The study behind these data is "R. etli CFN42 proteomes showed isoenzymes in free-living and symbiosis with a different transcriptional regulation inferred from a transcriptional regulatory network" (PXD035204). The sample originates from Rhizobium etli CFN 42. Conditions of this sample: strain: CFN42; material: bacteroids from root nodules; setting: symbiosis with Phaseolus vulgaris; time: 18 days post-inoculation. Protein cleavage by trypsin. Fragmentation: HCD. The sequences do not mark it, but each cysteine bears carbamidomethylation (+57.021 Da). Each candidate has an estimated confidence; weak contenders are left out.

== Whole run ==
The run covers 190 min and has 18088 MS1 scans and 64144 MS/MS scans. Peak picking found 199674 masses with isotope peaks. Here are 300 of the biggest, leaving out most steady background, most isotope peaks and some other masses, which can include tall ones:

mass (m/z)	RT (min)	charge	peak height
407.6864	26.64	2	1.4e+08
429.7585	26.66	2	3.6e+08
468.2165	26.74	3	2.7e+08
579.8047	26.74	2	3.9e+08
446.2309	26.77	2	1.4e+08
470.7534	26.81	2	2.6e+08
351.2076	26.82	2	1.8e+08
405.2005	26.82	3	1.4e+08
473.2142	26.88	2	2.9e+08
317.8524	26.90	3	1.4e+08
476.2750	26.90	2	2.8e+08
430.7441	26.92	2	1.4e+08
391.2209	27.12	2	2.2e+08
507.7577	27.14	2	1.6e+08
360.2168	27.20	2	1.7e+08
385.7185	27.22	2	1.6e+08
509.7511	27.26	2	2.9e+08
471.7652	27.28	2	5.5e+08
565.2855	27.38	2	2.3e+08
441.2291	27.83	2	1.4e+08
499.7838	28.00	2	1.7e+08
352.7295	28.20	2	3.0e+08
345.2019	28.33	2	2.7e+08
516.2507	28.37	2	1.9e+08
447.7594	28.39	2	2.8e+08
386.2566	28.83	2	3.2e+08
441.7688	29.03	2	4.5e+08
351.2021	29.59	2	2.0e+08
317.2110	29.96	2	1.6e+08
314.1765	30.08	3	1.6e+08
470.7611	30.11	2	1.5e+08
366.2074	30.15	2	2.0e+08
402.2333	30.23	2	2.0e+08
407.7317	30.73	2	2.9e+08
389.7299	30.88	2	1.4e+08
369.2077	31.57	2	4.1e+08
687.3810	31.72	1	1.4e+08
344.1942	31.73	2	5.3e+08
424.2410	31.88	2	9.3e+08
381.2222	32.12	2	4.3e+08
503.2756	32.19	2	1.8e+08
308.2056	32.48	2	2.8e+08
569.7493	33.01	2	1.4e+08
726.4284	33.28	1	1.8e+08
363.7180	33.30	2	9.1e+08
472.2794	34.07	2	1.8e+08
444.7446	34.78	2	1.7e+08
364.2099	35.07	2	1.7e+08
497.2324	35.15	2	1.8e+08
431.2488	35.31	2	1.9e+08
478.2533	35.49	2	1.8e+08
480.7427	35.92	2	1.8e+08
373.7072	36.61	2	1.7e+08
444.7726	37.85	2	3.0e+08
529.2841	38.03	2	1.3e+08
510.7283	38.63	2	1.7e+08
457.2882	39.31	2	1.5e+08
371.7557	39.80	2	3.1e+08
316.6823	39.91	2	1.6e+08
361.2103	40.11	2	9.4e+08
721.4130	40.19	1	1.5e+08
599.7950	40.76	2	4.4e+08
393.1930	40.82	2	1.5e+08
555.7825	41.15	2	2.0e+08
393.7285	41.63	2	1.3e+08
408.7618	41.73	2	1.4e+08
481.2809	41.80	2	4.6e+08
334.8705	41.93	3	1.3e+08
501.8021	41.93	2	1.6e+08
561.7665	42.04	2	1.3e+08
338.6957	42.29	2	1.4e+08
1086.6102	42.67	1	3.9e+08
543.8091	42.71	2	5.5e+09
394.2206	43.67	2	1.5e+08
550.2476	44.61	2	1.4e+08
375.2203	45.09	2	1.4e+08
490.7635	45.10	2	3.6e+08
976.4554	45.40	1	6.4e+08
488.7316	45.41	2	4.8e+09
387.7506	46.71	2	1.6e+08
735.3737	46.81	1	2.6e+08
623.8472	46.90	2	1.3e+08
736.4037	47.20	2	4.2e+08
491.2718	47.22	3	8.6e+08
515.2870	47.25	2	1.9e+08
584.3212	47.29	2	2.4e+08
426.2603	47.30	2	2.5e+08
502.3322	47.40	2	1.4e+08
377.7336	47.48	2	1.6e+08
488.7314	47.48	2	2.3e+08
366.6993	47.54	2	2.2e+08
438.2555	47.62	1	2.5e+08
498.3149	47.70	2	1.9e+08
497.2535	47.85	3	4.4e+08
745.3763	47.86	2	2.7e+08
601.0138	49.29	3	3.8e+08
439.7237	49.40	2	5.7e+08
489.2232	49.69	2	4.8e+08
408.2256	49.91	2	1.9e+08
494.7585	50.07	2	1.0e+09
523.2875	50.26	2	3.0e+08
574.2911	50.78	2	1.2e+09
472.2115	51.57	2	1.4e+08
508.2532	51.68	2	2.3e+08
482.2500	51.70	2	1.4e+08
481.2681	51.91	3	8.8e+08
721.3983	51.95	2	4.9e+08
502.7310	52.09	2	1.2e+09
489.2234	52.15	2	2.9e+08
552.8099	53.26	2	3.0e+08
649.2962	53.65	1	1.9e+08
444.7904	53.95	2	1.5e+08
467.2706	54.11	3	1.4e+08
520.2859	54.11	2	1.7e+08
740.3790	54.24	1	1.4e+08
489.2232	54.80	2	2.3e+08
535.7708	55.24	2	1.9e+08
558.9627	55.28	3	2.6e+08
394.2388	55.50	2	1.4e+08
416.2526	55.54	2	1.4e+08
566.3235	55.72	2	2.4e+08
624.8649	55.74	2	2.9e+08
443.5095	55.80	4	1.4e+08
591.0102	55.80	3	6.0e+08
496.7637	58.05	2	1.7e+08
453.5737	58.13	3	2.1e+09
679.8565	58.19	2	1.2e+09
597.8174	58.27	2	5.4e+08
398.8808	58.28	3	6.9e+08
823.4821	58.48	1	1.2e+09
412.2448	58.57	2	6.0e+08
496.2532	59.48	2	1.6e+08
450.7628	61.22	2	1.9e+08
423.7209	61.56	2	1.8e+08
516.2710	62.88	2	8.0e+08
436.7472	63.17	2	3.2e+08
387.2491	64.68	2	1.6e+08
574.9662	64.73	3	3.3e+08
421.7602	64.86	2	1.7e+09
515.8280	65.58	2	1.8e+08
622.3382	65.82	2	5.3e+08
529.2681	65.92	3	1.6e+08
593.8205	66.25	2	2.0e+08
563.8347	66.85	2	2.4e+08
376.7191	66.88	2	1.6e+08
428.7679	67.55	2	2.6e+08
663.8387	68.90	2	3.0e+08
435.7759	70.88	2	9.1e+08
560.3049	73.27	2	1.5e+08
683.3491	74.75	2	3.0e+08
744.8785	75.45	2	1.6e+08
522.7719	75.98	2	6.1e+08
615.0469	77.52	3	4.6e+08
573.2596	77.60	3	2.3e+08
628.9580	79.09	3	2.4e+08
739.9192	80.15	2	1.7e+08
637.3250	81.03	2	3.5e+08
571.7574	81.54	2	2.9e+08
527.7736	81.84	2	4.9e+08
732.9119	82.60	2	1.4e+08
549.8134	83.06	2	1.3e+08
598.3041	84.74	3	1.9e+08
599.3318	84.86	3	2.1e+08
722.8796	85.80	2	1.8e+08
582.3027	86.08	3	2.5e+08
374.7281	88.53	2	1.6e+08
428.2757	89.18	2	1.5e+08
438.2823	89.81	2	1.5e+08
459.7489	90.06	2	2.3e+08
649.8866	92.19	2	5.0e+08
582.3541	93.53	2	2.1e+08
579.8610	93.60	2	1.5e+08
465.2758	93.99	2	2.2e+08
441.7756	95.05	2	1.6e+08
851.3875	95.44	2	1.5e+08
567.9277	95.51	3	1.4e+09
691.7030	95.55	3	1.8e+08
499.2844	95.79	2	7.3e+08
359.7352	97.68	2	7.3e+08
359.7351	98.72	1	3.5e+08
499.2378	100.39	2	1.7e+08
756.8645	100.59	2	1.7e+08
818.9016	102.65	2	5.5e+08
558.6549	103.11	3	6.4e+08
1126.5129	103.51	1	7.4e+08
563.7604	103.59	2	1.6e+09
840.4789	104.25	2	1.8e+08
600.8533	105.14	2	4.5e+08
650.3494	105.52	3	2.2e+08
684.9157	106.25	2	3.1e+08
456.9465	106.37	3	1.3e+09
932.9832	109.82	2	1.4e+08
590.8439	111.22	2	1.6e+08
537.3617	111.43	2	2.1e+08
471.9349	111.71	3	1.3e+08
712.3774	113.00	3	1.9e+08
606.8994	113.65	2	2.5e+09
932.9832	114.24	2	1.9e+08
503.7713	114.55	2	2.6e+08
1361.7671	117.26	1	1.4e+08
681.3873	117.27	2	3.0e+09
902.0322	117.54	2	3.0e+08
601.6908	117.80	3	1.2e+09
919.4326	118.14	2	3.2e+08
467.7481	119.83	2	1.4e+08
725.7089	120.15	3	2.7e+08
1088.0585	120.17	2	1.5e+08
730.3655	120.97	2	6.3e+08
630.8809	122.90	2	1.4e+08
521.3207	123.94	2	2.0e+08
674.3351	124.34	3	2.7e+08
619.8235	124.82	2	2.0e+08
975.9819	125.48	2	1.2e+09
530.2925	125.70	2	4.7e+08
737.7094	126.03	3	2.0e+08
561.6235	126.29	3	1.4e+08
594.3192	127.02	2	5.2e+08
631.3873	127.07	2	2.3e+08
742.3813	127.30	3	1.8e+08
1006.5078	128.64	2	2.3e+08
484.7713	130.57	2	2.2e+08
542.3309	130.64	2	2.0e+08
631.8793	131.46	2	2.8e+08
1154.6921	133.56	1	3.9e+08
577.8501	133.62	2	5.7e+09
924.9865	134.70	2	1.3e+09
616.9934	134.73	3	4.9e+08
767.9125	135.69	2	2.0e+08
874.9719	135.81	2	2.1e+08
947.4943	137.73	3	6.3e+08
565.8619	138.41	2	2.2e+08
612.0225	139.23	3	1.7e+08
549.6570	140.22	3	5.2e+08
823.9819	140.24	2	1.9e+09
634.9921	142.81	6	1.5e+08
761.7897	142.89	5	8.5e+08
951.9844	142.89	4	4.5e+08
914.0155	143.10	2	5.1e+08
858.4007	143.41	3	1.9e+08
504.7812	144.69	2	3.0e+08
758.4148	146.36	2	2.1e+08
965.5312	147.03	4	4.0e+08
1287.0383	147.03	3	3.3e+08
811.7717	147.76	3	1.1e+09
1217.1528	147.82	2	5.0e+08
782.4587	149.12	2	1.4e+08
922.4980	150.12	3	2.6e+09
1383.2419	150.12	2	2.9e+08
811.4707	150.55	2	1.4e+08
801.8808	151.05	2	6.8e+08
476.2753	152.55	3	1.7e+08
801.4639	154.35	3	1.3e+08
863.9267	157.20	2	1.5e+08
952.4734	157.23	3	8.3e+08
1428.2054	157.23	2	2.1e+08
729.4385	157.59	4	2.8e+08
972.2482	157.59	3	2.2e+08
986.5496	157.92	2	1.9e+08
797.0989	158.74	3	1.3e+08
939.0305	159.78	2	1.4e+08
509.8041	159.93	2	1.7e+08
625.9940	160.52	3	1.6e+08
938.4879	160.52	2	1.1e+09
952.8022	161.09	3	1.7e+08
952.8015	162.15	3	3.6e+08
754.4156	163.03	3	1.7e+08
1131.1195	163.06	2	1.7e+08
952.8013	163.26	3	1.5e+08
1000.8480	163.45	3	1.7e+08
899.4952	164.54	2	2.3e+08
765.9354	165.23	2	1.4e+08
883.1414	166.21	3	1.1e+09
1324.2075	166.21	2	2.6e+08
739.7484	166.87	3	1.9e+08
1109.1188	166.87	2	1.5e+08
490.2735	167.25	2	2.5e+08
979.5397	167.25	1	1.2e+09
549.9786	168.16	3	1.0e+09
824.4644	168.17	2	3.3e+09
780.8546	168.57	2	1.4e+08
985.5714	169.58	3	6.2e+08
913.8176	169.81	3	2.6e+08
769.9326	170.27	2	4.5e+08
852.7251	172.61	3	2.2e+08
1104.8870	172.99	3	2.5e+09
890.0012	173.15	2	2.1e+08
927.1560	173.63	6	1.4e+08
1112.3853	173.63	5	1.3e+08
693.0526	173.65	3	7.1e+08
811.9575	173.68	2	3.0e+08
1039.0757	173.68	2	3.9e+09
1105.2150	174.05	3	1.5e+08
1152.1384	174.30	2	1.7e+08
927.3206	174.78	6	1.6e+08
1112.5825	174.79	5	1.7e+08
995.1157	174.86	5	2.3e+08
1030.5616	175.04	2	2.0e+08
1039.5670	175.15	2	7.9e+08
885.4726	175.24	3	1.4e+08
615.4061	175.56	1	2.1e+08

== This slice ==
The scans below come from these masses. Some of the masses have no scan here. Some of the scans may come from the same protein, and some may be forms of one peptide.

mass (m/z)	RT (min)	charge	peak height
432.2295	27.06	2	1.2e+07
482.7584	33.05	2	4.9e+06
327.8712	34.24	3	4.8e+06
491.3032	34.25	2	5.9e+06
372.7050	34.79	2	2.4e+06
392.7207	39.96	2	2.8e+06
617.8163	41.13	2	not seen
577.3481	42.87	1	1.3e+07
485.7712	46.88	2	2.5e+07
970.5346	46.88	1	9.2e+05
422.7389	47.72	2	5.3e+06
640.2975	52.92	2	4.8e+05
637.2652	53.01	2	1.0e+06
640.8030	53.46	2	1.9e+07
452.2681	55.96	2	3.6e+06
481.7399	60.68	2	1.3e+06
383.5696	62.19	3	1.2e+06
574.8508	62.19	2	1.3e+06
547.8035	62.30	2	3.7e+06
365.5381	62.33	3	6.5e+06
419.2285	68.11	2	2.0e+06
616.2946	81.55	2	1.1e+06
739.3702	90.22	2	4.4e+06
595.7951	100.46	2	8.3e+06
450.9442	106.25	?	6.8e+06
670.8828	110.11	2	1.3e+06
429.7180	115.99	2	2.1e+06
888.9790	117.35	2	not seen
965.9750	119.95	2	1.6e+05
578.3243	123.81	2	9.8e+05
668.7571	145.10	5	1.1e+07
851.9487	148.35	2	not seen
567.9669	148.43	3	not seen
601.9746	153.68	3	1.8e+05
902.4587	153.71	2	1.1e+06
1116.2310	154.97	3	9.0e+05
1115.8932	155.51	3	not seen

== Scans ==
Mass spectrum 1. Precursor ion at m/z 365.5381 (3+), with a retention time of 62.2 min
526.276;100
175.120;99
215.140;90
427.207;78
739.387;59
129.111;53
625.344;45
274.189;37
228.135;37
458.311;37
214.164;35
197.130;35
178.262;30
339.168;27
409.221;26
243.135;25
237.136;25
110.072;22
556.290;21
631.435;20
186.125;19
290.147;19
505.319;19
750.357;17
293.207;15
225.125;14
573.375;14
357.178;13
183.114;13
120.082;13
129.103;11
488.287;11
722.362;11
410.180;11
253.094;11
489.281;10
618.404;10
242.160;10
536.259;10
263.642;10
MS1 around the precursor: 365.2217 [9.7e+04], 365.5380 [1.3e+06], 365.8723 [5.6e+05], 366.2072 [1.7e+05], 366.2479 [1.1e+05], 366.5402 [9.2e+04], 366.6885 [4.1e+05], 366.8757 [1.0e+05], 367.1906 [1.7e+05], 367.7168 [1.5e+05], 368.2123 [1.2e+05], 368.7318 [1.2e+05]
Labelled peaks: 110.072 -> imm H, 175.120 -> y1+, 215.140 -> a2+, 225.125 -> b2-H2O+, 228.135 -> internal LN, 237.136 -> internal VH, 243.135 -> b2+, 253.094 -> internal HD, 263.642 -> y4++, 290.147 -> y2+, 339.168 -> internal ELN-H2O, 357.178 -> internal ELN, 410.180 -> y3-NH3+, 427.207 -> y3+, 526.276 -> y4+, 625.344 -> y5+, 722.362 -> y6-NH3+, 739.387 -> y6+
Call: LELNVVHDR
Confidence: secure
Source protein: Cbb3-type cytochrome-c oxidase accessory nitrogen fixation protein FixG (fixG, A0AAN1BNF9)

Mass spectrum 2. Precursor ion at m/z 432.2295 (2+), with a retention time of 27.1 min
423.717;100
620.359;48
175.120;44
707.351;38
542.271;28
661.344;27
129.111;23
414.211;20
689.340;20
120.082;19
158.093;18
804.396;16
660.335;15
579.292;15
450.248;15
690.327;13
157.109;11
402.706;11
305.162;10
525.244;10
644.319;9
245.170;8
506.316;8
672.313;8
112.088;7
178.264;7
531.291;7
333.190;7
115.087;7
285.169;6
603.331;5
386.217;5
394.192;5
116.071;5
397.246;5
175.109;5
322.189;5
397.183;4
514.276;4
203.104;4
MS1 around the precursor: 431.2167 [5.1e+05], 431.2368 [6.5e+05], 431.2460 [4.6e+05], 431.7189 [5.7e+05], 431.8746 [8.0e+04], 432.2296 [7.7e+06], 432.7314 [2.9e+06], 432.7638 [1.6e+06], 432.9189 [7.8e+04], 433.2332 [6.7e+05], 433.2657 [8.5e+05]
Labelled peaks: 112.088 -> imm R-NH3, 120.082 -> imm F, 157.109 -> y1-H2O+, 158.093 -> y1-NH3+, 175.120 -> y1+, 305.162 -> y2-NH3+, 322.189 -> y2+, 386.217 -> a4+, 397.183 -> b4-NH3+, 414.211 -> b4+, 423.717 -> p-NH3++, 450.248 -> y3+, 514.276 -> a5+, 525.244 -> b5-NH3+, 542.271 -> b5+, 661.344 -> a6+, 672.313 -> b6-NH3+, 689.340 -> b6+, 690.327 -> y6-NH3+, 707.351 -> y6+
Call: RAEGQFR
Confidence: outside chance
Not ruled out: RAGEQFR, outside chance
Source protein: Cbb3-type cytochrome-c oxidase accessory nitrogen fixation protein FixG (fixG, A0AAN1BNF9), if the peptide is right

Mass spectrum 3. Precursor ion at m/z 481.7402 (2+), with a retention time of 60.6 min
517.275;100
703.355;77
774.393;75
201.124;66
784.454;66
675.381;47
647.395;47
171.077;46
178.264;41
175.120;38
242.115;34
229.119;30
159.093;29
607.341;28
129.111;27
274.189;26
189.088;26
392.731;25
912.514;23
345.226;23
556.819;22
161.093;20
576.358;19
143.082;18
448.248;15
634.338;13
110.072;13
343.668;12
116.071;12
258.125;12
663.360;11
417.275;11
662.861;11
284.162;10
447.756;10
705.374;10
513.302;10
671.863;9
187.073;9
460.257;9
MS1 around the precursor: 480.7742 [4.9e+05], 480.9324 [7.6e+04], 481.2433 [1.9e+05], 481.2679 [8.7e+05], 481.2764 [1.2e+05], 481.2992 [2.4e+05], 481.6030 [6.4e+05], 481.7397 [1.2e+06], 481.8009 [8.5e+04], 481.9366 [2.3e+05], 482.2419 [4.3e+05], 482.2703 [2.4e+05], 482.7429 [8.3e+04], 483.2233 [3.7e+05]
Labelled peaks: 159.093 -> imm W, 161.093 -> a2+, 171.077 -> b2-H2O+, 175.120 -> y1+, 189.088 -> b2+, 242.115 -> b3-H2O+, 258.125 -> internal AW, 343.668 -> y6-NH3++, 345.226 -> y3+, 460.257 -> y4+, 517.275 -> y5+, 703.355 -> y6+, 774.393 -> y7+
Call: STAWGDVAR
Confidence: secure
Source protein: histidine kinase (ntrY, Q2K8U9)

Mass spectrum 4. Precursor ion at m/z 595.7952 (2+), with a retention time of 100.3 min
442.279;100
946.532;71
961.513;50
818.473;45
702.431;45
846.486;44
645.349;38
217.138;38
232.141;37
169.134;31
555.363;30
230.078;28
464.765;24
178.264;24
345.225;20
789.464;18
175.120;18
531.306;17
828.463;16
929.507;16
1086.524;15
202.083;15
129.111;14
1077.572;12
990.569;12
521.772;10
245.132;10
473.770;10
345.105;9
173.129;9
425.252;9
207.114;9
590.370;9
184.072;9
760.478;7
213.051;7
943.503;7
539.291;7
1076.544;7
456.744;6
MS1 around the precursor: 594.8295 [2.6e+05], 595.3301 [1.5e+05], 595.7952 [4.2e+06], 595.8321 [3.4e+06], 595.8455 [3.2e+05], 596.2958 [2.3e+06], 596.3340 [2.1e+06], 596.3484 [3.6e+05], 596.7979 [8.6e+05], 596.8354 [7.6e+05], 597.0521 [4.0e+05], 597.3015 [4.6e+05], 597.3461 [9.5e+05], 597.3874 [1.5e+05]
Labelled peaks: 175.120 -> y1+, 202.083 -> a2+, 213.051 -> b2-NH3+, 230.078 -> b2+, 345.105 -> b3+, 345.225 -> y3+, 425.252 -> y4-NH3+, 442.279 -> y4+, 555.363 -> y5+, 702.431 -> y6+, 789.464 -> y7+, 846.486 -> y8+, 943.503 -> y9-H2O+, 961.513 -> y9+, 1076.544 -> y10+
Call: NDDGSFIPAVR
Confidence: secure
Source protein: Cbb3-type cytochrome-c oxidase accessory nitrogen fixation protein FixG (fixG, A0AAN1BNF9)

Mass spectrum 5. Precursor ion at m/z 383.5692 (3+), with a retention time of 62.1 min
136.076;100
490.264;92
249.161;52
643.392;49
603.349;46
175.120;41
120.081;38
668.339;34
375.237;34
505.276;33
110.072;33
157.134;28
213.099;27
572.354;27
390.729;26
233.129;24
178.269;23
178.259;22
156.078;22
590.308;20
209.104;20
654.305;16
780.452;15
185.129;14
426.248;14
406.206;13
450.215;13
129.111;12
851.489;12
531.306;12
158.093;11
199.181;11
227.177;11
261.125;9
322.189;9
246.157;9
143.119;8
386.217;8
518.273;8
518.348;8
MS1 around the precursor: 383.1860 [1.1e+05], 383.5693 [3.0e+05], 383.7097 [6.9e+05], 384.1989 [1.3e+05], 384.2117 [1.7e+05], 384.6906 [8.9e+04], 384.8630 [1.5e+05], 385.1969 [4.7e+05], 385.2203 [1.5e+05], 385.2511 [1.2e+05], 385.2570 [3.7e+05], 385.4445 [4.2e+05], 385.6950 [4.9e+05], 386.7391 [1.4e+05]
Labelled peaks: 110.072 -> imm H, 157.134 -> a2+, 158.093 -> y1-NH3+, 175.120 -> y1+, 185.129 -> b2+, 322.189 -> internal IAH, 390.729 -> y7++, 426.248 -> y8++, 572.354 -> y5+, 643.392 -> y6+, 780.452 -> y7+, 851.489 -> y8+
Call: LAIAHAGQIVR
Confidence: secure
Source protein: Transcriptional regulator protein, AsnC/GntR family (RHE_PC00043, Q2K186)

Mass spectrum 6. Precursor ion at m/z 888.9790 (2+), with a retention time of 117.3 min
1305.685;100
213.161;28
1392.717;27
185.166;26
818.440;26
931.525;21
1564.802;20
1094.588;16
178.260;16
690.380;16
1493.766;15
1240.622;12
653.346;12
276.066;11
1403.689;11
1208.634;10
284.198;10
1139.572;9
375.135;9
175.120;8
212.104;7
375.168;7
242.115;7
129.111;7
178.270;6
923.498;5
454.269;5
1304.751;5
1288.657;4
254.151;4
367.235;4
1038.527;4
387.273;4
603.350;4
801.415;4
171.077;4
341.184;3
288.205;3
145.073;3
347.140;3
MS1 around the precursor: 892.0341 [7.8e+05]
Labelled peaks: 175.120 -> y1+, 185.166 -> a2+, 212.104 -> internal PN, 213.161 -> b2+, 284.198 -> b3+, 288.205 -> y2+, 367.235 -> b4-H2O+, 375.168 -> internal PNY, 387.273 -> y3+, 454.269 -> b5-H2O+, 603.350 -> y5+, 653.346 -> y11++, 690.380 -> y6+, 801.415 -> y7-NH3+, 818.440 -> y7+, 931.525 -> y8+, 1094.588 -> y9+, 1208.634 -> y10+, 1288.657 -> y11-NH3+, 1305.685 -> y11+, 1392.717 -> y12+, 1493.766 -> y13+, 1564.802 -> y14+
Call: IVATSPNYLQSSEVLR
Confidence: secure
Source protein: Probable glycosyltransferase protein (RHE_CH00748, Q2KC74)

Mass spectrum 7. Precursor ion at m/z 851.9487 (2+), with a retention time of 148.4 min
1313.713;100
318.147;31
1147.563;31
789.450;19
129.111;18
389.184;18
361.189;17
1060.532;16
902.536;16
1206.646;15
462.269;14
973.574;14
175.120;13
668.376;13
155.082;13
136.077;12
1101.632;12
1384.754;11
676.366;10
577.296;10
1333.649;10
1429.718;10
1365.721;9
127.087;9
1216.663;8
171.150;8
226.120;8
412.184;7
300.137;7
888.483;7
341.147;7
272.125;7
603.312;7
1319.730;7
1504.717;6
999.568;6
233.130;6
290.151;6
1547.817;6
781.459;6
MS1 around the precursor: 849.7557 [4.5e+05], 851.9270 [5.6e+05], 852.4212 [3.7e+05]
Labelled peaks: 127.087 -> a2+, 136.077 -> imm Y, 155.082 -> b2+, 175.120 -> y1+, 290.151 -> a3+, 300.137 -> b3-H2O+, 318.147 -> b3+, 341.147 -> internal PDQ, 361.189 -> a4+, 389.184 -> b4+, 412.184 -> internal APDQ, 462.269 -> y4+, 577.296 -> y5+, 676.366 -> y6+, 789.450 -> y7+, 902.536 -> y8+, 973.574 -> y9+, 1101.632 -> y10+, 1216.663 -> y11+, 1313.713 -> y12+, 1384.754 -> y13+, 1547.817 -> y14+
Call: GPYAPDQAILVDLSSR picked at isotope +1
Confidence: secure
Source protein: Cbb3-type cytochrome-c oxidase accessory nitrogen fixation protein FixG (fixG, A0AAN1BNF9)

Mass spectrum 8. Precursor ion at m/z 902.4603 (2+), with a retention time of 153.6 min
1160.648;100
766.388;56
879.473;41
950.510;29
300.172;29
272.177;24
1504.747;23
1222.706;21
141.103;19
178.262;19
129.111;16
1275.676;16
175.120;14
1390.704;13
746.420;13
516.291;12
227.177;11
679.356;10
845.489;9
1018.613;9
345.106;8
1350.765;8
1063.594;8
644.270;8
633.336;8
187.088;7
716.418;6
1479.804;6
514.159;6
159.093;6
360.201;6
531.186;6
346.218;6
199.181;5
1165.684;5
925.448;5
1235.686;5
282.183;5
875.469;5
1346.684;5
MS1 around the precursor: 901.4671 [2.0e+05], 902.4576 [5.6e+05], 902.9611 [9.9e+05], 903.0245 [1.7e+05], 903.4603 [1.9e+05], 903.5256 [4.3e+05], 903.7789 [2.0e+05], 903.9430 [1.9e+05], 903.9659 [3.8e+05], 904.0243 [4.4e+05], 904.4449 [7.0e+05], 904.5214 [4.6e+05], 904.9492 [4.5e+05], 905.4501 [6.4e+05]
Labelled peaks: 159.093 -> imm W, 175.120 -> y1+, 272.177 -> a2+, 282.183 -> internal PLA, 300.172 -> b2+, 345.106 -> internal NDD, 360.201 -> y3+, 516.291 -> y5+, 531.186 -> internal WNDD, 644.270 -> b5+, 679.356 -> y6+, 766.388 -> y7+, 879.473 -> y8+, 925.448 -> b8+, 950.510 -> y9+, 1063.594 -> y10+, 1160.648 -> y11+, 1275.676 -> y12+, 1390.704 -> y13+, 1504.747 -> y14+
Call: LWNDDPLAISYGVNAR
Confidence: secure
Source protein: Probable glycosyltransferase protein (RHE_CH00748, Q2KC74)

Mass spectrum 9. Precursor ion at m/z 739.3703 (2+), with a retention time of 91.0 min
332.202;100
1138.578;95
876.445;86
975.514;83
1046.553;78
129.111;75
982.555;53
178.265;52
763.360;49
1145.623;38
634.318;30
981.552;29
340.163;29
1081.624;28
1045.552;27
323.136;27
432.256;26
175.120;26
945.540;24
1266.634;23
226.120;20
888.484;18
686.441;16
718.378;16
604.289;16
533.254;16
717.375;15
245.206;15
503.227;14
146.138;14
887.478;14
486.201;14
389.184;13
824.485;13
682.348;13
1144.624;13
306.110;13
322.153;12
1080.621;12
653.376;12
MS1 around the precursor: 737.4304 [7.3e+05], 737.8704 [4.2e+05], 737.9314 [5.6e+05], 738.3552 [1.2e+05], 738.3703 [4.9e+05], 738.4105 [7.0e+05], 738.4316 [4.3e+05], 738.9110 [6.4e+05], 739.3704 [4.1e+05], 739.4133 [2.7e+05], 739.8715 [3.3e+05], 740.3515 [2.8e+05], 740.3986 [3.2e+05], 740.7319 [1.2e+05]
Labelled peaks: 175.120 -> y1+, 226.120 -> internal PQ, 322.153 -> b3-H2O+, 323.136 -> b3-NH3+, 340.163 -> b3+, 389.184 -> internal PQY, 432.256 -> y4+, 486.201 -> b4-NH3+, 503.227 -> b4+, 634.318 -> y6+, 682.348 -> y12++, 763.360 -> y7+, 876.445 -> y8+, 975.514 -> y9+, 1138.578 -> y10+, 1266.634 -> y11+
Call: NPQYVLESDGSIR
Confidence: secure
Source protein: Cbb3-type cytochrome-c oxidase accessory nitrogen fixation protein FixG (fixG, A0AAN1BNF9)

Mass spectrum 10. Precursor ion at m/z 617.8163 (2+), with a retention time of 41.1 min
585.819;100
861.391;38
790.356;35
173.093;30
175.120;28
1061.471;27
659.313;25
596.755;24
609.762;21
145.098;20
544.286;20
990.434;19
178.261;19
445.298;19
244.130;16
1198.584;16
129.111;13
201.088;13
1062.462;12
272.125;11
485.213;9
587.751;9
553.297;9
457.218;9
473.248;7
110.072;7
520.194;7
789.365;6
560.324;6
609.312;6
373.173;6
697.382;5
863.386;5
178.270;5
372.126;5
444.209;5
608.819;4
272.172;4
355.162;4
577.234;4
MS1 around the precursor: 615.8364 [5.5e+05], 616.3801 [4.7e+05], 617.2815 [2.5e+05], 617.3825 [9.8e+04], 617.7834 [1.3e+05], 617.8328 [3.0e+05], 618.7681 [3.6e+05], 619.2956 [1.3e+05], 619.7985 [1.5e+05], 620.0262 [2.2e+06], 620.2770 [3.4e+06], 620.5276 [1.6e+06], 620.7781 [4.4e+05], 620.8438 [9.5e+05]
Labelled peaks: 175.120 -> y1+, 457.218 -> b4+, 585.819 -> p-CH4SO++, 608.819 -> p-H2O++, 609.312 -> p-NH3++
Call: RNDAIM[+15.9949]ETIR
Confidence: uncertain
Source protein: Transcriptional regulator protein, AsnC/GntR family (RHE_PC00043, Q2K186), if the peptide is right

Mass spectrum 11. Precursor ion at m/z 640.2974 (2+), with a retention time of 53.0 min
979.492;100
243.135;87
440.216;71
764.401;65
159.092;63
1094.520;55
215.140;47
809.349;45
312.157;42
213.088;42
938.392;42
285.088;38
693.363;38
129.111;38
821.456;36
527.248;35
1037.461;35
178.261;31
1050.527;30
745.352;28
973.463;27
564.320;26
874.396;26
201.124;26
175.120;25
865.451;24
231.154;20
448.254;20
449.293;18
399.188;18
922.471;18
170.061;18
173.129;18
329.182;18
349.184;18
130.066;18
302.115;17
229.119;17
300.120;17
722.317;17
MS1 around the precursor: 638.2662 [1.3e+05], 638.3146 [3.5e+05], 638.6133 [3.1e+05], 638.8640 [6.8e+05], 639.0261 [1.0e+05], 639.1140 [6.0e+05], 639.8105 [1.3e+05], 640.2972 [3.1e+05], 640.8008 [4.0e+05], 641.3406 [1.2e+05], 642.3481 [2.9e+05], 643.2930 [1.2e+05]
Labelled peaks: 175.120 -> y1+, 215.140 -> a2+, 243.135 -> b2+, 722.317 -> y6+, 745.352 -> y7-CH4SO+, 809.349 -> y7+, 874.396 -> y8-CH4SO+, 938.392 -> y8+, 973.463 -> y9-CH4SO+, 1037.461 -> y9+
Call: LEVESAEEAM[+15.9949]R
Confidence: secure
Source protein: L-threonine dehydratase (ilvA, A0AAN1EJK0)

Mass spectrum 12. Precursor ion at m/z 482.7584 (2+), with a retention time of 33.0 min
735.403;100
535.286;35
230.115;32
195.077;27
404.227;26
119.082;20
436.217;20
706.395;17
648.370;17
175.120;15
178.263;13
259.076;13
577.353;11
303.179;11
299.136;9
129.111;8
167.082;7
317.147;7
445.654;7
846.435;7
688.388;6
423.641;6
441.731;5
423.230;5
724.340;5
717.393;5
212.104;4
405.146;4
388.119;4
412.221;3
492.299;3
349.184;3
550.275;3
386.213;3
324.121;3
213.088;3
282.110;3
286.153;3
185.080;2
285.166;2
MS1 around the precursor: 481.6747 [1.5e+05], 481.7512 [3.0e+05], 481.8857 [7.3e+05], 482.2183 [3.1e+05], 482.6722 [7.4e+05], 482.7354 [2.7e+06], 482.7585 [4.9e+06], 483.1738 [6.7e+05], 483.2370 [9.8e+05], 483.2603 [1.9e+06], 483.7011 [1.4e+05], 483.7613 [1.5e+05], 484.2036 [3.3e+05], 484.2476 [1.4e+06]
Labelled peaks: 175.120 -> y1+, 212.104 -> b2-H2O+, 213.088 -> b2-NH3+, 230.115 -> b2+, 299.136 -> b3-H2O+, 317.147 -> b3+, 349.184 -> y3+, 412.221 -> b4-H2O+, 423.230 -> y8-H2O++, 436.217 -> y4+, 535.286 -> y5+, 648.370 -> y6+, 717.393 -> y7-H2O+, 735.403 -> y7+, 846.435 -> y8-NH3+
Call: TQSIVSSSR
Confidence: secure
Source protein: histidine kinase (ntrY, Q2K8U9)

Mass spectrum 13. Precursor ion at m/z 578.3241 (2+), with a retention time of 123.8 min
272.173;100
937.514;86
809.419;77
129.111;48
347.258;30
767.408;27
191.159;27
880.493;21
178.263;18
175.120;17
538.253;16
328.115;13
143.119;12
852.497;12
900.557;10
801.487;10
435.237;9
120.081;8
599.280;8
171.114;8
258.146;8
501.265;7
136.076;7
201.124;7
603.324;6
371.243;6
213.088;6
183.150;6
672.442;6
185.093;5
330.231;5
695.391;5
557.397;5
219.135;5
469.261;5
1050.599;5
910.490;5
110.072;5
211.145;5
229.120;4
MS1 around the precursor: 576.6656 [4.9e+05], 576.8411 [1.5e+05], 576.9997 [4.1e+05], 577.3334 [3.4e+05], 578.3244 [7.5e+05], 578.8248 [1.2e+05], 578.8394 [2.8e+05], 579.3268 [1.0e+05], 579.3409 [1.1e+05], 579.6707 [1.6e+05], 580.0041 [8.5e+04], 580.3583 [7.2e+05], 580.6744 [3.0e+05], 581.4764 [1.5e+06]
Labelled peaks: 201.124 -> a2+, 219.135 -> y2+, 229.120 -> b2+, 258.146 -> y3-H2O+, 469.261 -> b9++, 767.408 -> b7+, 852.497 -> a8+, 880.493 -> b8+, 937.514 -> b9+, 1050.599 -> b10+
Call: DLDRPVAIGLS
Confidence: secure
Source protein: Transcriptional regulator protein, AsnC/GntR family (RHE_PC00043, Q2K186)

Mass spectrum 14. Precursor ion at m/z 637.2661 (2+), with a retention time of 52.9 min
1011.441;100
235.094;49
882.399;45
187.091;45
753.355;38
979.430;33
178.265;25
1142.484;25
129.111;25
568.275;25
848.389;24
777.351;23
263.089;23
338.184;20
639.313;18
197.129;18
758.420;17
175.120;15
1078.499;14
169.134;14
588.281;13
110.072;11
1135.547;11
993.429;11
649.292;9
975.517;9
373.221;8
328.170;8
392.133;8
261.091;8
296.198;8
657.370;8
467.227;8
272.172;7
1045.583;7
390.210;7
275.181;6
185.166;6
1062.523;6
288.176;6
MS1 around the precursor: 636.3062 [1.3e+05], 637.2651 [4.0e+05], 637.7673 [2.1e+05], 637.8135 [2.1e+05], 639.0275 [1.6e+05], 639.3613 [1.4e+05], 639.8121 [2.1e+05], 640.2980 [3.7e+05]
Labelled peaks: 175.120 -> y1+, 235.094 -> a2+, 261.091 -> internal ME, 263.089 -> b2+, 338.184 -> y2+, 392.133 -> b3+, 467.227 -> y3+, 568.275 -> y4+, 639.313 -> y5+, 753.355 -> y6+, 882.399 -> y7+, 993.429 -> y8-H2O+, 1011.441 -> y8+, 1142.484 -> y9+
Call: MMEENATEYR
Confidence: secure
Source protein: histidine kinase (ntrY, Q2K8U9)

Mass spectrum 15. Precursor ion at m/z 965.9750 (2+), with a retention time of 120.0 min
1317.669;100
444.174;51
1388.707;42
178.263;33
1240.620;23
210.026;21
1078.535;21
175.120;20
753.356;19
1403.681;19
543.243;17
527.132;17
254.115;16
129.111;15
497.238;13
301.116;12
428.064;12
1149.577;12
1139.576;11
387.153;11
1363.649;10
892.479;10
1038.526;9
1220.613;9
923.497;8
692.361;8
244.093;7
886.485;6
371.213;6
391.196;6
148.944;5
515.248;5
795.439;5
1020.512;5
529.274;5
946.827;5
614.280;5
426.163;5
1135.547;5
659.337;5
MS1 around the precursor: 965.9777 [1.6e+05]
Labelled peaks: 175.120 -> y1+, 244.093 -> internal QD, 254.115 -> b2-H2O+, 301.116 -> internal QDG, 387.153 -> b3+, 391.196 -> y3+, 426.163 -> b4-H2O+, 444.174 -> b4+, 515.248 -> a5+, 543.243 -> b5+, 614.280 -> b6+, 659.337 -> y13++, 692.361 -> y6+, 892.479 -> y8+, 1078.535 -> y10+, 1149.577 -> y11+, 1220.613 -> y12+, 1317.669 -> y13+, 1388.707 -> y14+
Call: [+42.0106]-TQDGVAPAAGETVTTVTDR
Confidence: secure
Source protein: histidine kinase (ntrY, Q2K8U9)

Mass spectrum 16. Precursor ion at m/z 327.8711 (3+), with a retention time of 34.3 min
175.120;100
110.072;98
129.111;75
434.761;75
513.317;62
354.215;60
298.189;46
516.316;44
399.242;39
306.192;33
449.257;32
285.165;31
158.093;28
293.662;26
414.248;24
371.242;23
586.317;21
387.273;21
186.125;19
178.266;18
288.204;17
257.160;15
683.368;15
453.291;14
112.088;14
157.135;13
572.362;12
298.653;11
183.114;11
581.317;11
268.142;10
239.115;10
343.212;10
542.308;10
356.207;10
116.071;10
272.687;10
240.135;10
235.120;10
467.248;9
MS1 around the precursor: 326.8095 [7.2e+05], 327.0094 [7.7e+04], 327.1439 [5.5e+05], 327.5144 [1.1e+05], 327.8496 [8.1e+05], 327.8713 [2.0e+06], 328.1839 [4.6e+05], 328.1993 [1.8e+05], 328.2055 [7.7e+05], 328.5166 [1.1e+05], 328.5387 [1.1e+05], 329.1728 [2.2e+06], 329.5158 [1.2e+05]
Labelled peaks: 112.088 -> imm R-NH3, 157.135 -> a2+, 158.093 -> y1-NH3+, 175.120 -> y1+, 257.160 -> y5++, 288.204 -> y2+, 356.207 -> internal AQR, 399.242 -> y7++, 434.761 -> y8++, 513.317 -> y5+
Call: LAQRPGALR
Confidence: secure
Source protein: L-threonine dehydratase (ilvA, A0AAN1EJK0)

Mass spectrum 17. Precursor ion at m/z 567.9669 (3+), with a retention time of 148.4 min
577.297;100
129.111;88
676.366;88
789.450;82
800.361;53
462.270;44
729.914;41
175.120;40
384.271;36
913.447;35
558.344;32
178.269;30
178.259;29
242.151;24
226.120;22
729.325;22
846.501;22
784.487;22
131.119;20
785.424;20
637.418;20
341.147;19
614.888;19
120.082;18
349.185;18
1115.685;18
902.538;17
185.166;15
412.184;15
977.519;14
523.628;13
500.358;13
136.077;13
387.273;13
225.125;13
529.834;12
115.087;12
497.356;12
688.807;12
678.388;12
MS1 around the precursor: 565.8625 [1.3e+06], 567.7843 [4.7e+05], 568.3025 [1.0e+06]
Labelled peaks: 136.077 -> imm Y, 175.120 -> y1+, 341.147 -> internal PDQ, 349.185 -> y3+, 412.184 -> internal APDQ, 462.270 -> y4+, 577.297 -> y5+, 676.366 -> y6+, 729.325 -> b7+, 789.450 -> y7+, 800.361 -> b8+, 902.538 -> y8+, 913.447 -> b9+
Call: GPYAPDQAILVDLSSR
Confidence: secure
Source protein: Cbb3-type cytochrome-c oxidase accessory nitrogen fixation protein FixG (fixG, A0AAN1BNF9)

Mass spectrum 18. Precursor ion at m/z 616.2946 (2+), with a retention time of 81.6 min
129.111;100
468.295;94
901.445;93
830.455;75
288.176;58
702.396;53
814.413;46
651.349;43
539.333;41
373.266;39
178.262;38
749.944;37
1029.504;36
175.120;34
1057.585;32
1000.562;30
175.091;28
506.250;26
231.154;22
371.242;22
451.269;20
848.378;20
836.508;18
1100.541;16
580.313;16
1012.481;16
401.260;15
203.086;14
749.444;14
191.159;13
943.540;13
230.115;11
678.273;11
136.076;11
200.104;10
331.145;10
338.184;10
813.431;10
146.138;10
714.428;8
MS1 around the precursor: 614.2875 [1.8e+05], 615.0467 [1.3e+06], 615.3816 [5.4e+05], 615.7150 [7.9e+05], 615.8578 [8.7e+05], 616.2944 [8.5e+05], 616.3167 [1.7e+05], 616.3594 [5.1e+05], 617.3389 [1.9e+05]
Labelled peaks: 136.076 -> imm Y, 175.091 -> a2+, 175.120 -> y1+, 203.086 -> b2+, 331.145 -> b3+, 338.184 -> y2+, 451.269 -> y3+, 506.250 -> y8-H2O++, 580.313 -> y4+, 651.349 -> y5+, 814.413 -> y6+, 901.445 -> y7+, 1012.481 -> y8-NH3+, 1029.504 -> y8+, 1100.541 -> y9+
Call: MAQSYAELYR
Confidence: secure
Source protein: Probable glycosyltransferase protein (RHE_CH00748, Q2KC74)

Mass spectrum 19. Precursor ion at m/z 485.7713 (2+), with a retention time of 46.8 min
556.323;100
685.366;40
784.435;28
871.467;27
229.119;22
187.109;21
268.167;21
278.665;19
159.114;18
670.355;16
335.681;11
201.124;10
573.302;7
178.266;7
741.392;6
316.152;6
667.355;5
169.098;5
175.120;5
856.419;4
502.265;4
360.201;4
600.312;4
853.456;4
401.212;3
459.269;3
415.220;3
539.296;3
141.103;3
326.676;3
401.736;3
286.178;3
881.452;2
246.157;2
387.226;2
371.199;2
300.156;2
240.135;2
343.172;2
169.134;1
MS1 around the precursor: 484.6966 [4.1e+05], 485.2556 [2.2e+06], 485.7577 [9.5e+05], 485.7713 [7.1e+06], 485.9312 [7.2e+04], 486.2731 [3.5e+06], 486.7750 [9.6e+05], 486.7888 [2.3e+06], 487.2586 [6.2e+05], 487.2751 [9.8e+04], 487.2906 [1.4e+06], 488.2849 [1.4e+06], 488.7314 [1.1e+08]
Labelled peaks: 159.114 -> a2+, 169.098 -> b2-H2O+, 175.120 -> y1+, 187.109 -> b2+, 246.157 -> y2+, 268.167 -> b3-H2O+, 278.665 -> y5++, 286.178 -> b3+, 316.152 -> internal SVE, 343.172 -> y3-NH3+, 360.201 -> y3+, 387.226 -> a4+, 415.220 -> b4+, 459.269 -> y4+, 539.296 -> y5-NH3+, 556.323 -> y5+, 667.355 -> y6-H2O+, 685.366 -> y6+, 784.435 -> y7+, 853.456 -> y8-H2O+, 871.467 -> y8+
Call: VSVEPVNAR
Confidence: secure
Source protein: Cbb3-type cytochrome-c oxidase accessory nitrogen fixation protein FixG (fixG, A0AAN1BNF9)
Likely interfering peptide: LDAPATPER [z=2] - 229.119 -> b2+, 300.156 -> b3+, 502.265 -> y4+, 573.302 -> y5+, 670.355 -> y6+, 741.392 -> y7+, 856.419 -> y8+

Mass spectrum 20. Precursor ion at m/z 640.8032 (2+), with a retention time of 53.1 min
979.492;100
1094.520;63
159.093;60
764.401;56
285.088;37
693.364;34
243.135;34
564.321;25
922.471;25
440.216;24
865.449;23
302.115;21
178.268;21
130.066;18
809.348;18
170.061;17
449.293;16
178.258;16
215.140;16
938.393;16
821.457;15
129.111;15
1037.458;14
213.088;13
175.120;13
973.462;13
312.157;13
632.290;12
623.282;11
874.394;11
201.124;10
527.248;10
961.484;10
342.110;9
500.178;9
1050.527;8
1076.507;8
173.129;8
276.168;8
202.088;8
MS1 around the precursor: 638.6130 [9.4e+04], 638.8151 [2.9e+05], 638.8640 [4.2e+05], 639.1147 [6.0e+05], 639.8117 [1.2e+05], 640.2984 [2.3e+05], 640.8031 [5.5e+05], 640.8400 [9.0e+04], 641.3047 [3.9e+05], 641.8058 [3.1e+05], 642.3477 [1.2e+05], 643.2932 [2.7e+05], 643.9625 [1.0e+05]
Labelled peaks: 175.120 -> y1+, 215.140 -> a2+, 243.135 -> b2+, 809.348 -> y7+, 874.394 -> y8-CH4SO+, 938.393 -> y8+, 973.462 -> y9-CH4SO+, 1037.458 -> y9+
Call: LEVESAEEAM[+15.9949]R picked at isotope +1
Confidence: uncertain
Source protein: L-threonine dehydratase (ilvA, A0AAN1EJK0), if the peptide is right

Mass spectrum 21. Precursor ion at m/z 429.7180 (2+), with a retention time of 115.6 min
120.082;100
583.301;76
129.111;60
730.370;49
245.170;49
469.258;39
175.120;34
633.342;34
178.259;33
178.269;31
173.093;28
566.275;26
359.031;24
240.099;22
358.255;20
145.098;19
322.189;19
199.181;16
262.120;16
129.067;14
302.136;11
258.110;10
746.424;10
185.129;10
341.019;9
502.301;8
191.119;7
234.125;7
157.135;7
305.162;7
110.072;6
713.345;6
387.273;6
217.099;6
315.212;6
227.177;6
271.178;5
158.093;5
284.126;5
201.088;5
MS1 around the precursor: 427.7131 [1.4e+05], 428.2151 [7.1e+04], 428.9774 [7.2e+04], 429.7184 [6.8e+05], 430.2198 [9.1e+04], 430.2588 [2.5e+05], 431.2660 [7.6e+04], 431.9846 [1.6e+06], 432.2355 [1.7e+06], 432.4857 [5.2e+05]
Labelled peaks: 120.082 -> imm F, 129.067 -> b2+, 158.093 -> y1-NH3+, 175.120 -> y1+, 234.125 -> internal FN-CO, 262.120 -> internal FN, 305.162 -> y2-NH3+, 322.189 -> y2+, 469.258 -> y3+, 566.275 -> y4-NH3+, 583.301 -> y4+, 713.345 -> y5-NH3+, 730.370 -> y5+
Call: GAFNFFR
Confidence: secure
Source protein: L-threonine dehydratase (ilvA, A0AAN1EJK0)

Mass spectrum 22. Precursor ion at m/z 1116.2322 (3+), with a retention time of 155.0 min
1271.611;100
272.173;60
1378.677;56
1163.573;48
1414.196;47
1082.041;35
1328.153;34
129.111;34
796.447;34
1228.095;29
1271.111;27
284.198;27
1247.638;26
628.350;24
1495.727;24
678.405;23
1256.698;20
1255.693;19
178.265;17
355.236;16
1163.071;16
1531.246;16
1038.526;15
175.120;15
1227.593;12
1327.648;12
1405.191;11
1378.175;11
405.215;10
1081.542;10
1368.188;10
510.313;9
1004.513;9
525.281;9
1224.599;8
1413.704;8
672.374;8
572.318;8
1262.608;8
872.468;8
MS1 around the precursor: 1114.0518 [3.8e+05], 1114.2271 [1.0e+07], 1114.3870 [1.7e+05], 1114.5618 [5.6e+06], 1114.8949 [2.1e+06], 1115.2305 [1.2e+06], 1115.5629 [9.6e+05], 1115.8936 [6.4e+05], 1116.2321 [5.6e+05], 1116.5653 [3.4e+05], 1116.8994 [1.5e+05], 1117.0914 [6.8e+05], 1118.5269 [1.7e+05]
Labelled peaks: 175.120 -> y1+, 284.198 -> b3+, 355.236 -> b4+, 572.318 -> y5+, 628.350 -> y12++, 672.374 -> b7-H2O+, 1081.542 -> y21++, 1082.041 -> y21++ isotope, 1163.071 -> y22++, 1163.573 -> y22++ isotope, 1227.593 -> y23++, 1228.095 -> y23++ isotope, 1255.693 -> y12+, 1256.698 -> y12+ isotope, 1262.608 -> y24-NH3++, 1271.111 -> y24++, 1271.611 -> y24++ isotope, 1327.648 -> y25++, 1328.153 -> y25++ isotope, 1378.175 -> y26++, 1378.677 -> y26++ isotope, 1405.191 -> y27-NH3++, 1413.704 -> y27++, 1414.196 -> y27++ isotope
Call: GLIAYATLSEYSSNMSLATDGGQTAIRPSNVR picked at isotope +3
Confidence: favoured
Not ruled out: GLIAYATLSEYSSN[+0.9840]MSLATDGGQTAIRPSNVR picked at isotope +2, outside chance
Source protein: Cbb3-type cytochrome-c oxidase accessory nitrogen fixation protein FixG (fixG, A0AAN1BNF9)

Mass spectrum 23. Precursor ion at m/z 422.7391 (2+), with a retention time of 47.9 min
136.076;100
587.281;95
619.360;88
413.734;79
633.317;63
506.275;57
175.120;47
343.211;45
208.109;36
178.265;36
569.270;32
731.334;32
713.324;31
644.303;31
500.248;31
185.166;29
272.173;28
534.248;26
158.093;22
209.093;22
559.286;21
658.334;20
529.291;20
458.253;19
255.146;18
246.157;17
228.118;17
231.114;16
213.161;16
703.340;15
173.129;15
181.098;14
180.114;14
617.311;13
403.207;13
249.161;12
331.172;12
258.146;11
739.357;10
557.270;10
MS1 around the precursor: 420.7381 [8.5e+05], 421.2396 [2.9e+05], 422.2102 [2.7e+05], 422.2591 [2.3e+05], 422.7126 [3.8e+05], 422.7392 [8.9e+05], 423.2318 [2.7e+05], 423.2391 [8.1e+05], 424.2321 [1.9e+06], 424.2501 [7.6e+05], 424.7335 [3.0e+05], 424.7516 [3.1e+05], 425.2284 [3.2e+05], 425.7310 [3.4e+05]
Labelled peaks: 136.076 -> imm Y, 158.093 -> y1-NH3+, 175.120 -> y1+, 208.109 -> b2-H2O+, 209.093 -> b2-NH3+, 255.146 -> y2-NH3+, 272.173 -> y2+, 343.211 -> y3+, 413.734 -> p-H2O++, 506.275 -> y4+, 619.360 -> y5+
Call: QPLYAPR
Confidence: secure
Source protein: Cbb3-type cytochrome-c oxidase accessory nitrogen fixation protein FixG (fixG, A0AAN1BNF9)

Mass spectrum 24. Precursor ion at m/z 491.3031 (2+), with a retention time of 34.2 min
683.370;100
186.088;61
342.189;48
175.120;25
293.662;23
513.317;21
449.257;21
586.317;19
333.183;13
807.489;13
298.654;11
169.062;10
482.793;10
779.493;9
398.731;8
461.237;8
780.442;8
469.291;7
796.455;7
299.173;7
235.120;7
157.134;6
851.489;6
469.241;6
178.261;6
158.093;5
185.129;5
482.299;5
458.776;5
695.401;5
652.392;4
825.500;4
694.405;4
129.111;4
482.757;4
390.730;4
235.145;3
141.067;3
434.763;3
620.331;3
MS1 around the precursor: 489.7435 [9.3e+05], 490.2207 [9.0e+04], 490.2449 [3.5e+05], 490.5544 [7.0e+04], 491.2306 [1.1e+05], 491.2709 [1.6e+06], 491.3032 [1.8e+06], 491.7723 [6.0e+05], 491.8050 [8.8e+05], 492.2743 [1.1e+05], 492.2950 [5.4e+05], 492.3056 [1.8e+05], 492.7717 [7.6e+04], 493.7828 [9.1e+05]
Same neutral mass as scan 16, in a different charge state and at about the same time. The peaks in common include that scan's y1+, y5+ and y8++.
Labelled peaks: 157.134 -> a2+, 158.093 -> y1-NH3+, 175.120 -> y1+, 185.129 -> b2+, 390.730 -> y7-NH3++, 434.763 -> y8++, 469.291 -> b4+, 482.299 -> p-H2O++, 482.793 -> p-NH3++, 513.317 -> y5+, 652.392 -> y6-NH3+, 694.405 -> b7+, 779.493 -> a8+, 807.489 -> b8+, 851.489 -> y8-NH3+
Call: LAQRPGALR
Confidence: secure
Source protein: L-threonine dehydratase (ilvA, A0AAN1EJK0)

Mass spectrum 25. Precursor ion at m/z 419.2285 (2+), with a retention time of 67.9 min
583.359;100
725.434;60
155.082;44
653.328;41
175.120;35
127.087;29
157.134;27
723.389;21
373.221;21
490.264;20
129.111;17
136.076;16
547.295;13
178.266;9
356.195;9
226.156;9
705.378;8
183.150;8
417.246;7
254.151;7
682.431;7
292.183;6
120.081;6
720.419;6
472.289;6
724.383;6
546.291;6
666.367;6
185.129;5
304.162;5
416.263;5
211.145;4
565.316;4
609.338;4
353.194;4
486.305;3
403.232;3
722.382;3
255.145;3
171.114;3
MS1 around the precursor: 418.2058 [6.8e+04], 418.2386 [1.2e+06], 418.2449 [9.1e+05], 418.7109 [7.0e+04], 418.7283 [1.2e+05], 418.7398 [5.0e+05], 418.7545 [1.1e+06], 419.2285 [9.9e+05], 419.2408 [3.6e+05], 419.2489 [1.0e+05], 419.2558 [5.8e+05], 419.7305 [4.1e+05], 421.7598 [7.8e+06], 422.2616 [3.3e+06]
Labelled peaks: 136.076 -> imm Y, 157.134 -> a2+, 175.120 -> y1+, 185.129 -> b2+, 403.232 -> y3+, 490.264 -> y4+, 653.328 -> y5+
Call: ALYSLDR
Confidence: uncertain
Source protein: histidine kinase (ntrY, Q2K8U9), if the peptide is right

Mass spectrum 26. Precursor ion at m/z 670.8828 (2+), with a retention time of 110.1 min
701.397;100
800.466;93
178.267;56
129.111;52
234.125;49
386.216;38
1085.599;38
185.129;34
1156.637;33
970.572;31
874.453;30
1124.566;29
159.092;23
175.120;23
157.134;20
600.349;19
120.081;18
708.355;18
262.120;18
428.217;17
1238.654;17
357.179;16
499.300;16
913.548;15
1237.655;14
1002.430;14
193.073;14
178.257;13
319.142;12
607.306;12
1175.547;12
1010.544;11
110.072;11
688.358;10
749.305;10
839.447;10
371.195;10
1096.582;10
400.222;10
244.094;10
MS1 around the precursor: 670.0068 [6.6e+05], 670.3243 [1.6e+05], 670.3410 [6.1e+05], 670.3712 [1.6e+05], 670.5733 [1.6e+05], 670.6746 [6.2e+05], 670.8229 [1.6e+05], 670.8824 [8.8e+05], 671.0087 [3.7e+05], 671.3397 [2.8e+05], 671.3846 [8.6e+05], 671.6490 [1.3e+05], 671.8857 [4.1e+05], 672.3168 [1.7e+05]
Labelled peaks: 157.134 -> a2+, 175.120 -> y1+, 185.129 -> b2+, 244.094 -> internal ADG, 357.179 -> internal ADGL, 371.195 -> b4+, 386.216 -> y3+, 400.222 -> a5+, 428.217 -> b5+, 499.300 -> y4+, 600.349 -> y5+, 701.397 -> y6+, 800.466 -> y7+, 913.548 -> y8+, 970.572 -> y9+, 1085.599 -> y10+, 1156.637 -> y11+
Call: LAADGLVTTLPNR
Confidence: secure
Source protein: Transcriptional regulator protein, AsnC/GntR family (RHE_PC00043, Q2K186)

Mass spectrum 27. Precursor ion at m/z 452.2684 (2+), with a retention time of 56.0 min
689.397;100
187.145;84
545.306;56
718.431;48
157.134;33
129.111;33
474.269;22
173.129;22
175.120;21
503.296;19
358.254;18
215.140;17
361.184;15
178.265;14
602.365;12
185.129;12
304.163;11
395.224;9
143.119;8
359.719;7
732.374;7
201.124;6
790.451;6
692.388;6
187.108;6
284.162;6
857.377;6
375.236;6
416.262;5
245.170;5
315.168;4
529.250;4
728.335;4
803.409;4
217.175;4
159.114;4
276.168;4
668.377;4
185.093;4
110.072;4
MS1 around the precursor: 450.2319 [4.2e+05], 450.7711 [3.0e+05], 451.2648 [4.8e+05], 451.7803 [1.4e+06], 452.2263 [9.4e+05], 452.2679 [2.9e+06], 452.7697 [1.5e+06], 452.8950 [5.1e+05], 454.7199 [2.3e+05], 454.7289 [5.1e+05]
Labelled peaks: 159.114 -> internal SV-CO, 173.129 -> internal LS-CO, 175.120 -> y1+, 187.108 -> internal SV, 187.145 -> a2+, 201.124 -> internal LS, 215.140 -> b2+, 276.168 -> y2+, 284.162 -> b3-H2O+, 315.168 -> internal SVQ, 375.236 -> y3+, 503.296 -> y4+, 602.365 -> y5+, 689.397 -> y6+
Call: TLSVQVTR
Confidence: secure
Source protein: histidine kinase (ntrY, Q2K8U9)

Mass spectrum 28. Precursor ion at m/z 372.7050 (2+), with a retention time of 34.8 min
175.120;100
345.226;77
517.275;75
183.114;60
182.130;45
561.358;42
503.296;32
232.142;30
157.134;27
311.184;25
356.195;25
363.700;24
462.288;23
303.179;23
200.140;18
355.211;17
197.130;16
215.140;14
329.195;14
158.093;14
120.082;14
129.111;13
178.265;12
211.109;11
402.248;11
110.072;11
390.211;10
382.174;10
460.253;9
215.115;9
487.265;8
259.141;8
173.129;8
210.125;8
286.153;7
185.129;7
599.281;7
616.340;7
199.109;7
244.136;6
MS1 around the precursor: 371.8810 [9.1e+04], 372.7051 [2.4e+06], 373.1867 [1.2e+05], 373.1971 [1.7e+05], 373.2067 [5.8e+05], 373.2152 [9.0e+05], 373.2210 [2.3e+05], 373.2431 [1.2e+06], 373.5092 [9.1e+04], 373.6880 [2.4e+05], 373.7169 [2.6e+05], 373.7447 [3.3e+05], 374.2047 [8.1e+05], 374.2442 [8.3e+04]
Labelled peaks: 158.093 -> y1-NH3+, 175.120 -> y1+, 200.140 -> a2+, 210.125 -> b2-H2O+, 211.109 -> b2-NH3+, 215.115 -> y2-NH3+, 232.142 -> y2+, 259.141 -> y5++, 345.226 -> y3+, 363.700 -> p-H2O++, 382.174 -> b4-H2O+, 460.253 -> y4+, 517.275 -> y5+, 616.340 -> y6+
Call: QVGDIGR
Confidence: secure
Source protein: histidine kinase (ntrY, Q2K8U9)

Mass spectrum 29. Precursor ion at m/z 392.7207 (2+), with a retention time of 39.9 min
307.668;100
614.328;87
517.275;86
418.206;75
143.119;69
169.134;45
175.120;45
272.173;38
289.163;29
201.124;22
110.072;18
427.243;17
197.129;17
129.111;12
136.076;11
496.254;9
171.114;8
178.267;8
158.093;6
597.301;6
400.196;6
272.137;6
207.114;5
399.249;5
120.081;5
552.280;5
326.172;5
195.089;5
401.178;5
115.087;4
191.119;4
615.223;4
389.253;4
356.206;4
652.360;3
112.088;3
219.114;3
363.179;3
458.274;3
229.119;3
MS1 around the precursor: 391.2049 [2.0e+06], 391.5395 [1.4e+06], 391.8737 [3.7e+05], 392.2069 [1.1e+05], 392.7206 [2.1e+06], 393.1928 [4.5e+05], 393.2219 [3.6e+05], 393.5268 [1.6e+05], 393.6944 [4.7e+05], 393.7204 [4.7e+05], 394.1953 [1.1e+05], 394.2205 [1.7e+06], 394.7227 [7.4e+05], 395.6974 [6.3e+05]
Labelled peaks: 112.088 -> imm R-NH3, 143.119 -> a2+, 158.093 -> y1-NH3+, 169.134 -> internal PV-CO, 171.114 -> b2+, 175.120 -> y1+, 197.129 -> internal PV, 201.124 -> internal VE-CO, 229.119 -> internal VE, 272.137 -> y2-NH3+, 289.163 -> y2+, 307.668 -> y5++, 326.172 -> internal PVE, 400.196 -> y3-H2O+, 401.178 -> y3-NH3+, 418.206 -> y3+, 517.275 -> y4+, 597.301 -> y5-NH3+, 614.328 -> y5+
Call: GLPVENR
Confidence: probable
Source protein: histidine kinase (ntrY, Q2K8U9)

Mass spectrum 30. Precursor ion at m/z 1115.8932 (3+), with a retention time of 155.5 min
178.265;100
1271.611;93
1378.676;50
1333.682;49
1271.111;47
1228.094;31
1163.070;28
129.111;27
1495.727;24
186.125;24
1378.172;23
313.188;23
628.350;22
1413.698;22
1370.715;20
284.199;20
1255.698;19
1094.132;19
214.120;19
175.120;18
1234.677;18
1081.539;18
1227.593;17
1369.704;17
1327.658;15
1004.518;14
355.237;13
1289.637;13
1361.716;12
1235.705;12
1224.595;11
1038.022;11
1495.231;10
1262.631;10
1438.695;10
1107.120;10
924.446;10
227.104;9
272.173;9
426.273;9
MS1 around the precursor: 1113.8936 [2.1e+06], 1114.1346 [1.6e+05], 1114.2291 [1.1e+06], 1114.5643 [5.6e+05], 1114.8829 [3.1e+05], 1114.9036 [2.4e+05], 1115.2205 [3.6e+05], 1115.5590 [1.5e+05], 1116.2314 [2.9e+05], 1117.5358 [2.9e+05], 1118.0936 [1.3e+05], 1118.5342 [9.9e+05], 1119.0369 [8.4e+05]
Labelled peaks: 175.120 -> y1+, 284.199 -> b3+, 355.237 -> b4+, 628.350 -> y12++, 1038.022 -> y20++, 1081.539 -> y21++, 1163.070 -> y22++, 1227.593 -> y23++, 1228.094 -> y23++ isotope, 1255.698 -> y12+, 1271.111 -> y24++, 1271.611 -> y24++ isotope, 1327.658 -> y25++, 1370.715 -> y13+, 1378.172 -> y26++, 1378.676 -> y26++ isotope, 1413.698 -> y27++, 1495.231 -> y28++, 1495.727 -> y28++ isotope
Call: GLIAYATLSEYSSNMSLATDGGQTAIRPSNVR picked at isotope +2
Confidence: probable
Source protein: Cbb3-type cytochrome-c oxidase accessory nitrogen fixation protein FixG (fixG, A0AAN1BNF9)

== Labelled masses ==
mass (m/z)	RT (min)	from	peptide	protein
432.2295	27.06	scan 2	RAEGQFR (only a guess)	fixG, if the peptide is right
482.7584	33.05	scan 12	TQSIVSSSR	ntrY
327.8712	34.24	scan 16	LAQRPGALR	ilvA
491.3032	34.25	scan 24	LAQRPGALR	ilvA
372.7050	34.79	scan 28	QVGDIGR	ntrY
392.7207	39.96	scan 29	GLPVENR	ntrY
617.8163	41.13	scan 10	RNDAIM[+15.9949]ETIR (uncertain)	Transcriptional regulator protein, AsnC/GntR family (Q2K186), if the peptide is right
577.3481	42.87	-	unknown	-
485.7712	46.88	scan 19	VSVEPVNAR	fixG
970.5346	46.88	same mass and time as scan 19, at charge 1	VSVEPVNAR	fixG
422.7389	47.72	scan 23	QPLYAPR	fixG
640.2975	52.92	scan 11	LEVESAEEAM[+15.9949]R	ilvA
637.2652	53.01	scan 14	MMEENATEYR	ntrY
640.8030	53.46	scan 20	LEVESAEEAM[+15.9949]R picked at isotope +1 (uncertain)	ilvA, if the peptide is right
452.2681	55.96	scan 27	TLSVQVTR	ntrY
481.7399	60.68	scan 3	STAWGDVAR	ntrY
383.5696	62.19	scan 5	LAIAHAGQIVR	Transcriptional regulator protein, AsnC/GntR family (Q2K186)
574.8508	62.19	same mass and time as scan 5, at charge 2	LAIAHAGQIVR	Transcriptional regulator protein, AsnC/GntR family (Q2K186)
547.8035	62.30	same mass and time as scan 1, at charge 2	LELNVVHDR	fixG
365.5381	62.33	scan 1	LELNVVHDR	fixG
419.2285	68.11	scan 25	ALYSLDR (uncertain)	ntrY, if the peptide is right
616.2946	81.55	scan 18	MAQSYAELYR	Probable glycosyltransferase protein (Q2KC74)
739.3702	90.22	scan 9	NPQYVLESDGSIR	fixG
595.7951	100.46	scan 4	NDDGSFIPAVR	fixG
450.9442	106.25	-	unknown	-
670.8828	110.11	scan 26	LAADGLVTTLPNR	Transcriptional regulator protein, AsnC/GntR family (Q2K186)
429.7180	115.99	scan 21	GAFNFFR	ilvA
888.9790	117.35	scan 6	IVATSPNYLQSSEVLR	Probable glycosyltransferase protein (Q2KC74)
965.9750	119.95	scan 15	[+42.0106]-TQDGVAPAAGETVTTVTDR	ntrY
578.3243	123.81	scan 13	DLDRPVAIGLS	Transcriptional regulator protein, AsnC/GntR family (Q2K186)
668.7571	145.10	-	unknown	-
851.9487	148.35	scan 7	GPYAPDQAILVDLSSR picked at isotope +1	fixG
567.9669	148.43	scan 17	GPYAPDQAILVDLSSR	fixG
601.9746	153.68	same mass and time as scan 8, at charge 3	LWNDDPLAISYGVNAR	Probable glycosyltransferase protein (Q2KC74)
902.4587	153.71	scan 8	LWNDDPLAISYGVNAR	Probable glycosyltransferase protein (Q2KC74)
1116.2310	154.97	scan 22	GLIAYATLSEYSSNMSLATDGGQTAIRPSNVR picked at isotope +3 (uncertain)	fixG
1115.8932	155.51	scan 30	GLIAYATLSEYSSNMSLATDGGQTAIRPSNVR picked at isotope +2	fixG

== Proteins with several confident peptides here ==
- Scans 1, 4, 7, 9, 17, 19, 22, 23 and 30: 7 peptides of Cbb3-type cytochrome-c oxidase accessory nitrogen fixation protein FixG (fixG, A0AAN1BNF9). These scans cover residues 15-23, 27-33, 71-86, 327-369 and 405-426 of its 522 residues. Scan 2 may belong here too.
- Scans 3, 12, 14, 15, 27, 28 and 29: 7 peptides of histidine kinase (ntrY, Q2K8U9). These scans cover residues 2-20, 136-144, 277-286, 471-478, 504-512, 558-564 and 674-680 of its 755 residues. Scan 25 may belong here too.
- Scans 5, 13 and 26: 3 peptides of Transcriptional regulator protein, AsnC/GntR family (RHE_PC00043, Q2K186). These scans cover residues 60-72, 205-215 and 224-234 of its 234 residues. Scan 10 may belong here too.
- Scans 6, 8 and 18: 3 peptides of Probable glycosyltransferase protein (RHE_CH00748, Q2KC74). These scans cover residues 143-158, 329-344 and 356-365 of its 371 residues.
- Scans 11, 16, 21 and 24: 3 peptides of L-threonine dehydratase (ilvA, A0AAN1EJK0). These scans cover residues 4-14, 53-59 and 340-348 of its 416 residues. Scan 20 may belong here too.